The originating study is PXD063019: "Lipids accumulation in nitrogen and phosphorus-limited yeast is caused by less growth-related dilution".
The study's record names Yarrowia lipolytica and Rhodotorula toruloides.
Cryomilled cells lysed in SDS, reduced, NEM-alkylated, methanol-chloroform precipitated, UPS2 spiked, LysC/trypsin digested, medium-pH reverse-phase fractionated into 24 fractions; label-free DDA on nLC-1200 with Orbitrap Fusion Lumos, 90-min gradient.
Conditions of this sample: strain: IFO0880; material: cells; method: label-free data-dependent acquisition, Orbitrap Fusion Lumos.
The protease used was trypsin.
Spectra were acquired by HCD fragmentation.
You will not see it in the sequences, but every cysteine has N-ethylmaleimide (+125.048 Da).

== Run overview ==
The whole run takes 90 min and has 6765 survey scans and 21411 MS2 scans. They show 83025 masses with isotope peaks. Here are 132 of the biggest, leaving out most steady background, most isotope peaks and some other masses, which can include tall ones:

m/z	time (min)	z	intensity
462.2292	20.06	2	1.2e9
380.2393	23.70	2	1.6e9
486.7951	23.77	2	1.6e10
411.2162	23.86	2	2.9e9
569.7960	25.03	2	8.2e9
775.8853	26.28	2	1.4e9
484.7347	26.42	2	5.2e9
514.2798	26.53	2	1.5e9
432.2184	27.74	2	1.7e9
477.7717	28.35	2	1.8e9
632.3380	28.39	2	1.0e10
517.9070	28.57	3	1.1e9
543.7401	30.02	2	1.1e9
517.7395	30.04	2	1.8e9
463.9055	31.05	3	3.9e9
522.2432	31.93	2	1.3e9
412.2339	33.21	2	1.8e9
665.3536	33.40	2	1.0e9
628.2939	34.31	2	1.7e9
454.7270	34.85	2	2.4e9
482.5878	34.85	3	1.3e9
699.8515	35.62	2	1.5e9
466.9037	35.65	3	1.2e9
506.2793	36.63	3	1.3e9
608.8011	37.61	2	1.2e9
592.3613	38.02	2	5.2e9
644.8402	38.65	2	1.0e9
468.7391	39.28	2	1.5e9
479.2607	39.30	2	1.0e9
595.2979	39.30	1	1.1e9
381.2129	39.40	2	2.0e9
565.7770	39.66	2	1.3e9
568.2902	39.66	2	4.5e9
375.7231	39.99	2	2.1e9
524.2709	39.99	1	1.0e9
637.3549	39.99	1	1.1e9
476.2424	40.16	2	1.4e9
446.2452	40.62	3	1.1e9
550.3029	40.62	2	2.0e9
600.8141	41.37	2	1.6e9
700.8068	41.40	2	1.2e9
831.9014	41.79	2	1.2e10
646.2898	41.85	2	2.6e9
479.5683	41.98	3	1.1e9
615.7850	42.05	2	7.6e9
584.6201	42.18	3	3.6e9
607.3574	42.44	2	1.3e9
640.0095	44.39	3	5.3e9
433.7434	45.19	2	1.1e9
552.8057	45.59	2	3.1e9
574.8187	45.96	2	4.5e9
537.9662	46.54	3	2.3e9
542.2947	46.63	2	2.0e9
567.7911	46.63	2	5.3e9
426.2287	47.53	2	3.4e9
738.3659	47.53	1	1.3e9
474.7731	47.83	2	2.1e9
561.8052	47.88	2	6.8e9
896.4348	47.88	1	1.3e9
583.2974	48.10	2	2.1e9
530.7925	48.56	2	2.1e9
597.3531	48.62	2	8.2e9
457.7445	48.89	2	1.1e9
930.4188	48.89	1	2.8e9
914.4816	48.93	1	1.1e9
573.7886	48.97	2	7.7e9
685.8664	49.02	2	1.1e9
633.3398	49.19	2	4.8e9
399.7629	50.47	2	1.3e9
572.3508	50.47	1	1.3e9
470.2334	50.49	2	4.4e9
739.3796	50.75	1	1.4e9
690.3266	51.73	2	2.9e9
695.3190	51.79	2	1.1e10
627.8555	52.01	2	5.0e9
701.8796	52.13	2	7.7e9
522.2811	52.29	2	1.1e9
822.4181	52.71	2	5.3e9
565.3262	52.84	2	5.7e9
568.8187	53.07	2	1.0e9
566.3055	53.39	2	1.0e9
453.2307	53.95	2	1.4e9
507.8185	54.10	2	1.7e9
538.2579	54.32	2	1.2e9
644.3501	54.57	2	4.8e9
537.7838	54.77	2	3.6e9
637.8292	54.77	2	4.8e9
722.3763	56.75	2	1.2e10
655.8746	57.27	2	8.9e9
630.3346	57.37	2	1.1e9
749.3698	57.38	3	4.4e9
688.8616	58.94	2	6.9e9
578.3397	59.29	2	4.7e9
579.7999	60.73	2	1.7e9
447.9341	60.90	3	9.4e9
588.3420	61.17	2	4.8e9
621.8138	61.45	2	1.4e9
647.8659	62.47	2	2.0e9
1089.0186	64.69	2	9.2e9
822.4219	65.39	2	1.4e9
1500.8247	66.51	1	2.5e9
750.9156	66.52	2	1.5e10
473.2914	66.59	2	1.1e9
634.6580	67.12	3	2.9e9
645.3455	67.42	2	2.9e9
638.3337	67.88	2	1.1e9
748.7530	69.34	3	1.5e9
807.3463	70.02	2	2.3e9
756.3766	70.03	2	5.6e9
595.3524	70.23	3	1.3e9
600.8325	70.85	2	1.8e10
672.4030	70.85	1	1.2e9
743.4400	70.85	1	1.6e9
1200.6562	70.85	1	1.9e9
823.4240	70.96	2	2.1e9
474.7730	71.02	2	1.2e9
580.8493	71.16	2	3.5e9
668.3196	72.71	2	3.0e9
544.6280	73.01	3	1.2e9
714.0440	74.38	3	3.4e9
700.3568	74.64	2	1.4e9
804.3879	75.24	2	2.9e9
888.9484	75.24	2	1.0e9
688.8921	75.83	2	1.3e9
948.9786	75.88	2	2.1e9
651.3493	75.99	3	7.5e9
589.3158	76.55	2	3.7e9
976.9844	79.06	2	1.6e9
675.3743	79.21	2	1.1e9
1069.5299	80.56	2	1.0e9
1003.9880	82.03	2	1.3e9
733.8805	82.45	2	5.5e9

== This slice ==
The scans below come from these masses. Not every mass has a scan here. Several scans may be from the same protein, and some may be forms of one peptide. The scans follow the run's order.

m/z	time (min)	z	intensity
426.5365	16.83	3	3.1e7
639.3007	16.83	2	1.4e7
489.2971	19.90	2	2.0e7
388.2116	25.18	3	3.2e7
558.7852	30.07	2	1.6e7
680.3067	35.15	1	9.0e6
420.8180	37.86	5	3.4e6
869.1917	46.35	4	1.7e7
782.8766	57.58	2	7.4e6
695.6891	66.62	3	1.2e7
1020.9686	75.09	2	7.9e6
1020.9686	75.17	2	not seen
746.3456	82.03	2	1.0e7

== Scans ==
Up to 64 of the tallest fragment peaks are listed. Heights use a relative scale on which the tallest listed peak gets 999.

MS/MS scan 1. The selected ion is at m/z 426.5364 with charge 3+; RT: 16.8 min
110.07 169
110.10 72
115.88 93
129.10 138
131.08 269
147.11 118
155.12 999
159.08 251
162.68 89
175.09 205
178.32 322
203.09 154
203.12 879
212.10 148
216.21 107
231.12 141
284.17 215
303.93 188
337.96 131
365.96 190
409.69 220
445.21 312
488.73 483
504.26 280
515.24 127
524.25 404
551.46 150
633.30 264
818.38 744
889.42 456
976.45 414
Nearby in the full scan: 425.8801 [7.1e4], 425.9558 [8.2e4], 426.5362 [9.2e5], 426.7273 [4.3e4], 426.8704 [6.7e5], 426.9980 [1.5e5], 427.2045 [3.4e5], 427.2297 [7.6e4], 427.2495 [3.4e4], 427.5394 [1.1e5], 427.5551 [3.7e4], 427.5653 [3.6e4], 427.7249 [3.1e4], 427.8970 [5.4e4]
Proposed peptide: VMASAGQEGYHK
P(correct): 99%
Marked peaks: 110.07 H immonium; 129.10 y1-H2O+; 131.08 internal-AS-CO; 147.11 y1+; 159.08 internal-AS; 175.09 internal-MA-CO; 203.09 internal-MA; 203.12 a2+; 231.12 b2+; 284.17 y2+; 409.69 y7++; 445.21 y8++; 488.73 y9++; 504.26 y4+; 515.24 y10-H2O++; 524.25 y10++; 633.30 y5+; 818.38 y7+; 889.42 y8+; 976.45 y9+

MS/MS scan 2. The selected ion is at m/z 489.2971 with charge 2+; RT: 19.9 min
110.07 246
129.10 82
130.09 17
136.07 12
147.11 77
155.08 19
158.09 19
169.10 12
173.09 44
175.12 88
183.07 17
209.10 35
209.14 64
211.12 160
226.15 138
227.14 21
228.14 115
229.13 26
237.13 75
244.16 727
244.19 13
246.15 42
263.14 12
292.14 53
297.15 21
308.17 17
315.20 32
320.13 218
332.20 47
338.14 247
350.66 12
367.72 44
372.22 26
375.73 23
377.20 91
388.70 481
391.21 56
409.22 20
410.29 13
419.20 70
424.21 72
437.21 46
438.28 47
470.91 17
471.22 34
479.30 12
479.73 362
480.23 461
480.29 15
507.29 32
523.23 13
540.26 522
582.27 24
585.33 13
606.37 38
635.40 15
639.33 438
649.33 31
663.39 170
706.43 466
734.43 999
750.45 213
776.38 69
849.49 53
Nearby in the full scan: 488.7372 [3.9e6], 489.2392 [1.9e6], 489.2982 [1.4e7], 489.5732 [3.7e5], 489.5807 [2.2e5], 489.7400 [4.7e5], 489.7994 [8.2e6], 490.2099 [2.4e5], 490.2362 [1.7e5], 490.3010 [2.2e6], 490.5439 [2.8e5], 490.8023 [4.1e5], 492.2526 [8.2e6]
Proposed peptide: ARPLPAGAPK
P(correct): 99%
Marked peaks: 129.10 y1-H2O+; 130.09 y1-NH3+; 147.11 y1+; 211.12 b2-NH3+; 226.15 y2-H2O+; 227.14 y2-NH3+; 228.14 b2+; 244.16 y2+; 297.15 internal-PAGA; 308.17 b3-NH3+; 315.20 y3+; 332.20 b7++; 367.72 b8++; 372.22 y4+; 375.73 y8++; 410.29 a4+; 438.28 b4+; 480.29 precursor-H2O++; 507.29 internal-PLPAGA; 606.37 b6+; 635.40 a7+; 663.39 b7+; 706.43 a8+; 734.43 b8+; 750.45 y8+
Apparently also in the isolation window: EAHVYMAR (2+), giving 175.12 y1+; 246.15 y2+; 338.14 b3+; 377.20 y3+; 437.21 b4+; 540.26 y4+; 639.33 y5+; 776.38 y6+

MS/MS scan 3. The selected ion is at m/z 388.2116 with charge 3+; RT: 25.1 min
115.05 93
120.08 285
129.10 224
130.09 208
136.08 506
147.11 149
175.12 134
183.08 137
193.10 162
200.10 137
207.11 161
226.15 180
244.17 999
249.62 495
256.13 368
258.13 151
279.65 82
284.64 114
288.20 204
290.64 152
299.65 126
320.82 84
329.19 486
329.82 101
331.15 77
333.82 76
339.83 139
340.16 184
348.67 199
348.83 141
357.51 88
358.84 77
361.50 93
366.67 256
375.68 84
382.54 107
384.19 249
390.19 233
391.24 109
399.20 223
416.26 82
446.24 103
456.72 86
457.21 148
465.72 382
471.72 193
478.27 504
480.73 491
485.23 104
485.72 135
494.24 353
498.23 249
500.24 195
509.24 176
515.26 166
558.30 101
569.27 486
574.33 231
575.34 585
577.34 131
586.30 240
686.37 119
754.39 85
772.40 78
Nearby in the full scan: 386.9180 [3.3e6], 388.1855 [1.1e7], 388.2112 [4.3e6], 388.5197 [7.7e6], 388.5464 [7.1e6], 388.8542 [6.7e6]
Proposed peptide: KRDDAVSFPK
P(correct): 99%
Marked peaks: 120.08 F immonium; 129.10 y1-H2O+; 130.09 y1-NH3+; 147.11 y1+; 226.15 y2-H2O+; 244.17 y2+; 249.62 b4-NH3++; 258.13 b4++; 284.64 b5-H2O++; 382.54 precursor-NH3+++; 391.24 y3+; 478.27 y4+; 498.23 b4-NH3+; 515.26 b4+; 558.30 a5+; 569.27 b5-NH3+; 577.34 y5+; 586.30 b5+; 754.39 b7-H2O+; 772.40 b7+

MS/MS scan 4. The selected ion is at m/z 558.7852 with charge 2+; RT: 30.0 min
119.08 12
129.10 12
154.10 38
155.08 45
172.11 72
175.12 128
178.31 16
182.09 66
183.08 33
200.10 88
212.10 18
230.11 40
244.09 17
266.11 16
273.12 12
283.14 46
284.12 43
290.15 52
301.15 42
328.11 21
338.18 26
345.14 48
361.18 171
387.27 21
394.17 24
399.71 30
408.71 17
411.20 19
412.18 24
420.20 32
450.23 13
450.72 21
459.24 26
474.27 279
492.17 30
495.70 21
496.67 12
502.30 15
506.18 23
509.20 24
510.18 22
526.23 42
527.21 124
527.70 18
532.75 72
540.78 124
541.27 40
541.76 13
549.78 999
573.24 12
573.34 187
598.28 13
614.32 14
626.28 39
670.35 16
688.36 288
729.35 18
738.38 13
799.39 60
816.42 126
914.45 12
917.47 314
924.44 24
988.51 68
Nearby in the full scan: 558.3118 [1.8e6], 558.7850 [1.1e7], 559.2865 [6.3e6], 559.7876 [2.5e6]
Proposed peptide: QATQDVLADR
P(correct): 99%
Marked peaks: 172.11 a2+; 175.12 y1+; 182.09 b2-H2O+; 183.08 b2-NH3+; 200.10 b2+; 212.10 internal-TQ-H2O; 230.11 internal-TQ; 244.09 internal-QD; 273.12 y2-NH3+; 283.14 b3-H2O+; 284.12 b3-NH3+; 290.15 y2+; 301.15 b3+; 345.14 internal-TQD; 361.18 y3+; 399.71 y7-H2O++; 408.71 y7++; 411.20 b4-H2O+; 412.18 b4-NH3+; 450.23 y8-H2O++; 450.72 y8-NH3++; 459.24 y8++; 474.27 y4+; 526.23 b5-H2O+; 527.21 b5-NH3+; 549.78 precursor-H2O++; 573.34 y5+; 626.28 b6-NH3+; 670.35 y6-H2O+; 688.36 y6+; 738.38 b7-H2O+; 799.39 y7-NH3+; 816.42 y7+; 917.47 y8+; 924.44 b9-H2O+; 988.51 y9+

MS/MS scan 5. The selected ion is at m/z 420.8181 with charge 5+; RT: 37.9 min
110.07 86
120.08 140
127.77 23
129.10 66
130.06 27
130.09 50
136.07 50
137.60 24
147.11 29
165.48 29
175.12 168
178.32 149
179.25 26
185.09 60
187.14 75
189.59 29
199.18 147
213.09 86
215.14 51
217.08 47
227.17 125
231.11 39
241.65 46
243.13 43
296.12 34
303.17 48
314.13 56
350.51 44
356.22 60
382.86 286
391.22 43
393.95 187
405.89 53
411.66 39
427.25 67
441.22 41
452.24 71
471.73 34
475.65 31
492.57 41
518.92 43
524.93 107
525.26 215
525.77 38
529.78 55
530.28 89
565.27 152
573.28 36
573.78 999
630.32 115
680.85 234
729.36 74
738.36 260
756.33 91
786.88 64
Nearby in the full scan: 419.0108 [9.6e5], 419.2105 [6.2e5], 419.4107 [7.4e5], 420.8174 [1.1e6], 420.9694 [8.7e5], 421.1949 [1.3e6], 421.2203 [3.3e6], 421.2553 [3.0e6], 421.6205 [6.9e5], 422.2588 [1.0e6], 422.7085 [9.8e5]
Proposed peptide: ILEATPDTLPHRPSMHER
P(correct): 99%
Marked peaks: 110.07 H immonium; 175.12 y1+; 185.09 internal-PS; 187.14 internal-TL-CO; 199.18 a2+; 213.09 internal-PD; 215.14 internal-TL; 217.08 internal-DT; 227.17 b2+; 243.13 internal-LE; 296.12 internal-TPD-H2O; 314.13 internal-TPD; 350.51 y8+++; 356.22 b3+; 382.86 y9+++; 427.25 b4+; 441.22 y3+; 492.57 y12+++; 524.93 y13+++; 525.26 y8++; 525.77 precursor++++; 565.27 y9-NH3++; 573.78 y9++; 630.32 y10++; 680.85 y11++; 729.36 y12-H2O++; 738.36 y12++; 756.33 y6+; 786.88 y13++

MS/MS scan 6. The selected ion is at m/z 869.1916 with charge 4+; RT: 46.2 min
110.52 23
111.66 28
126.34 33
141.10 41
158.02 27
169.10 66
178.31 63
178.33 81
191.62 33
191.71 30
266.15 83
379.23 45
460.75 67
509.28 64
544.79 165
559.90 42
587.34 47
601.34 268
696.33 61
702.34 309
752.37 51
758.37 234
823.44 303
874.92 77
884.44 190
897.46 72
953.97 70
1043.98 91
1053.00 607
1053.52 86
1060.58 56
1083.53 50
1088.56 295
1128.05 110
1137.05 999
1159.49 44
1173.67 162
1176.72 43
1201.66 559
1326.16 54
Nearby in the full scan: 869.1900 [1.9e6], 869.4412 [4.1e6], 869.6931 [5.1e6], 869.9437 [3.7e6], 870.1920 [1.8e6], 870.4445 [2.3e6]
Proposed peptide: VARPPGSSAPPAIPAPTGTPTHSQDSVSSTTSSLSK
P(correct): 60%
Marked peaks: 141.10 internal-AP-CO; 169.10 internal-AP; 266.15 internal-APP; 379.23 internal-PPAI; 460.75 b10++; 509.28 b11++; 544.79 b12++; 601.34 b13++; 702.34 y21+++; 758.37 y23+++; 823.44 b9+; 874.92 y17++; 884.44 y27+++; 897.46 y9+; 1053.00 y21++; 1128.05 y23-H2O++; 1137.05 y23++; 1173.67 a13+; 1201.66 b13+; 1326.16 y27++

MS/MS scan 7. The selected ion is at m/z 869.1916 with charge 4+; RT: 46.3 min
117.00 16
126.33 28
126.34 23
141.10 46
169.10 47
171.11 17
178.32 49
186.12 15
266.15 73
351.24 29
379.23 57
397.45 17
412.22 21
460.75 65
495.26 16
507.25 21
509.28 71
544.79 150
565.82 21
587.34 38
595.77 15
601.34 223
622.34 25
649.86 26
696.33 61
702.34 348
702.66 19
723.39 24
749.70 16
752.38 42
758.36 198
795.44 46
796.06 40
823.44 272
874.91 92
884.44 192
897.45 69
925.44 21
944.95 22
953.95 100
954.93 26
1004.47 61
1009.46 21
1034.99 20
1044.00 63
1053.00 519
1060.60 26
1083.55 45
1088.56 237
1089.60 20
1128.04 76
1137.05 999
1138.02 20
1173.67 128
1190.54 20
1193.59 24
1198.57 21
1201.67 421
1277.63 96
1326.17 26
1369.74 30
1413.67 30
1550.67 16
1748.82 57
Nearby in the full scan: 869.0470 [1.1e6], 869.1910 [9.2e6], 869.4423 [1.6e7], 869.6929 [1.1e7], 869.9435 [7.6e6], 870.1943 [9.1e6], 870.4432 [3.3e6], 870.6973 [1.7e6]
Proposed peptide: VARPPGSSAPPAIPAPTGTPTHSQDSVSSTTSSLSK
P(correct): 99%
Marked peaks: 141.10 internal-AP-CO; 169.10 internal-AP; 171.11 b2+; 266.15 internal-APP; 379.23 internal-PPAI; 412.22 b9++; 460.75 b10++; 509.28 b11++; 544.79 b12++; 601.34 b13++; 622.34 y6+; 649.86 b14++; 702.34 y21+++; 723.39 y7+; 758.36 y23+++; 795.44 a9+; 796.06 y24+++; 823.44 b9+; 874.91 y17++; 884.44 y27+++; 897.45 y9+; 925.44 y18++; 944.95 y19-H2O++; 953.95 y19++; 1004.47 y20++; 1044.00 y21-H2O++; 1053.00 y21++; 1083.55 y11+; 1128.04 y23-H2O++; 1137.05 y23++; 1173.67 a13+; 1193.59 y24++; 1198.57 y12+; 1201.67 b13+; 1277.63 y26++; 1326.17 y27++; 1369.74 b15+; 1413.67 y14+; 1748.82 y17+

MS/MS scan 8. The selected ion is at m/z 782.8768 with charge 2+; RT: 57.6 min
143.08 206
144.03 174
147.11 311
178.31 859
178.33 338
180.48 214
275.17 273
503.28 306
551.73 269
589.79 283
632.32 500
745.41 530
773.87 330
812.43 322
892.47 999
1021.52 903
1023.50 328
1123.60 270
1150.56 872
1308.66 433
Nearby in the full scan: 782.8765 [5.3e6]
Proposed peptide: AANGTEEFLEEVQK
P(correct): 99%
Marked peaks: 143.08 b2+; 147.11 y1+; 275.17 y2+; 503.28 y4+; 632.32 y5+; 745.41 y6+; 773.87 precursor-H2O++; 892.47 y7+; 1021.52 y8+; 1150.56 y9+

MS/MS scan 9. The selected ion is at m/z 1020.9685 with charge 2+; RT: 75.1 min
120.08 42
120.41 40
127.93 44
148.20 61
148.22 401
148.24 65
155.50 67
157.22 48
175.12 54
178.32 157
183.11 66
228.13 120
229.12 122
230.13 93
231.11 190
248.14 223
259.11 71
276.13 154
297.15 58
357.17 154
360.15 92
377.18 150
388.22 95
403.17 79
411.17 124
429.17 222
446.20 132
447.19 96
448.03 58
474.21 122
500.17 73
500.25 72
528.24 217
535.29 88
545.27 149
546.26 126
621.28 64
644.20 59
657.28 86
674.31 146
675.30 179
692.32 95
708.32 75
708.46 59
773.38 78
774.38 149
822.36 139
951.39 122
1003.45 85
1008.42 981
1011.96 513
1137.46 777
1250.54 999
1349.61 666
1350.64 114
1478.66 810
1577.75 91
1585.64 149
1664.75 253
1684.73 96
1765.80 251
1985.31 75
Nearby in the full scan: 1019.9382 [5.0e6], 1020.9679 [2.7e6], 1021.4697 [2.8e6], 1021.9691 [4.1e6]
Proposed peptide: QFTSVEVLEGENSFACR
P(correct): 99%
Marked peaks: 120.08 F immonium; 175.12 y1+; 229.12 internal-VE; 248.14 a2+; 259.11 b2-NH3+; 276.13 b2+; 360.15 b3-NH3+; 377.18 b3+; 403.17 y2+; 446.20 b4-H2O+; 447.19 b4-NH3+; 474.21 y3+; 545.27 b5-H2O+; 546.26 b5-NH3+; 621.28 y4+; 674.31 b6-H2O+; 675.30 y11++; 692.32 b6+; 708.32 y5+; 773.38 b7-H2O+; 774.38 b7-NH3+; 822.36 y6+; 951.39 y7+; 1008.42 y8+; 1011.96 precursor-H2O++; 1137.46 y9+; 1250.54 y10+; 1349.61 y11+; 1478.66 y12+; 1577.75 y13+; 1664.75 y14+; 1765.80 y15+

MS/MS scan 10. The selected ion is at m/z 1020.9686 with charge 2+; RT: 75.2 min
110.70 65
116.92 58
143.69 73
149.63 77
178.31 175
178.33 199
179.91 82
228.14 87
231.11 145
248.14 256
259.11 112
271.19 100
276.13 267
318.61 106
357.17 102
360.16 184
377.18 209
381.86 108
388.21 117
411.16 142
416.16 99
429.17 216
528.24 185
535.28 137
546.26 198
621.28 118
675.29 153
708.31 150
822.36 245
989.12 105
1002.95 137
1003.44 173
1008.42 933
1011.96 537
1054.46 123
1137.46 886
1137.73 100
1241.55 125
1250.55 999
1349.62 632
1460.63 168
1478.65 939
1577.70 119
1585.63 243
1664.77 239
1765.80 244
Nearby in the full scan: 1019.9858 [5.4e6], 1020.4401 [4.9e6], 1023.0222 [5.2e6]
The same precursor as scan 9 and at about the same time. Shared peaks include scan 9's y6+, y8+, y9+, y10+, y11+, y12+, y14+ and y15+.
Proposed peptide: QFTSVEVLEGENSFACR
P(correct): 99%
Marked peaks: 248.14 a2+; 259.11 b2-NH3+; 276.13 b2+; 360.16 b3-NH3+; 377.18 b3+; 546.26 b5-NH3+; 621.28 y4+; 675.29 b6-NH3+; 708.31 y5+; 822.36 y6+; 1008.42 y8+; 1011.96 precursor-H2O++; 1137.46 y9+; 1250.55 y10+; 1349.62 y11+; 1478.65 y12+; 1664.77 y14+; 1765.80 y15+

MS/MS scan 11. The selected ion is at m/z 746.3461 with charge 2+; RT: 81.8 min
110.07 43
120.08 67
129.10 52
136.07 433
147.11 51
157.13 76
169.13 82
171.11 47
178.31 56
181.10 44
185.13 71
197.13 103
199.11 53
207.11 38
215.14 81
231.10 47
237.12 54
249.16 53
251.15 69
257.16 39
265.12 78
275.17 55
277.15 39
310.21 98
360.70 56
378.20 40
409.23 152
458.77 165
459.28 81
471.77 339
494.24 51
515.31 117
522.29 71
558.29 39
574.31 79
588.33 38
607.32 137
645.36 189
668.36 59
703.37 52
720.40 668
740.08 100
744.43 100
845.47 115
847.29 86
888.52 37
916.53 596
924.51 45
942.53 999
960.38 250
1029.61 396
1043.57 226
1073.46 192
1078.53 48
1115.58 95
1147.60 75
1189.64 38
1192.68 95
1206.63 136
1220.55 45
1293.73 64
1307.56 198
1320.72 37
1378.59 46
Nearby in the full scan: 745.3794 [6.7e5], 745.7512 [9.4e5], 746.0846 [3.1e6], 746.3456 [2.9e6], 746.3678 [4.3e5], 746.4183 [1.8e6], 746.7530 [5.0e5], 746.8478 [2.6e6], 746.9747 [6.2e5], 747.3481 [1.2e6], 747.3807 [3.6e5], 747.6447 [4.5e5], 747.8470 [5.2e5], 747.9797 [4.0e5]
Proposed peptide: LASFIICDECK
P(correct): 90%
Marked peaks: 120.08 F immonium; 129.10 y1-H2O+; 147.11 y1+; 157.13 a2+; 185.13 b2+; 847.29 y5+; 960.38 y6+; 1073.46 y7+; 1220.55 y8+; 1307.56 y9+; 1378.59 y10+

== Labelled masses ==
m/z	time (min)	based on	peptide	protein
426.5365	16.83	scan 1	VMASAGQEGYHK	rRNA adenine N(6)-methyltransferase (A0A0K3CQG8)
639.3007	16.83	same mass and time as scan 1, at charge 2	VMASAGQEGYHK	rRNA adenine N(6)-methyltransferase (A0A0K3CQG8)
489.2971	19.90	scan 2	ARPLPAGAPK	rRNA adenine N(6)-methyltransferase (A0A0K3CQG8)
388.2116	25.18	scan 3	KRDDAVSFPK	ubiquitinyl hydrolase 1 (A0A0K3C824)
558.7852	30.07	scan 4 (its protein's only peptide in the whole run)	QATQDVLADR	N-alpha-acetyltransferase 40 (A0A0K3CK39) (rests on one peptide)
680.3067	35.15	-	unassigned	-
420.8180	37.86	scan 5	ILEATPDTLPHRPSMHER	ubiquitinyl hydrolase 1 (A0A0K3C824)
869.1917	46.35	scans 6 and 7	VARPPGSSAPPAIPAPTGTPTHSQDSVSSTTSSLSK	ubiquitinyl hydrolase 1 (A0A0K3C824)
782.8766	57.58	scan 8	AANGTEEFLEEVQK	Proteasome complex subunit Rpn13 ubiquitin receptor-domain containing protein (A0A0K3CQ88)
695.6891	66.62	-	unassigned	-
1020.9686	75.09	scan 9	QFTSVEVLEGENSFACR	ubiquitinyl hydrolase 1 (A0A0K3C824)
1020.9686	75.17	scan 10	QFTSVEVLEGENSFACR	ubiquitinyl hydrolase 1 (A0A0K3C824)
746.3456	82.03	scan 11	LASFIICDECK	ubiquitinyl hydrolase 1 (A0A0K3C824)

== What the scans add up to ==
- Scans 1 and 2: 2 peptides of rRNA adenine N(6)-methyltransferase (FGENESH: predicted gene_16.130, A0A0K3CQG8). These scans cover residues 60-69 and 244-255 of its 392 residues.
- Scans 3, 5, 7, 9, 10 and 11: 5 peptides of ubiquitinyl hydrolase 1 (FGENESH: predicted gene_3.166, A0A0K3C824). These scans cover residues 172-189, 266-276, 503-538, 559-575 and 891-900 of its 1101 residues. Scan 6 may belong here too.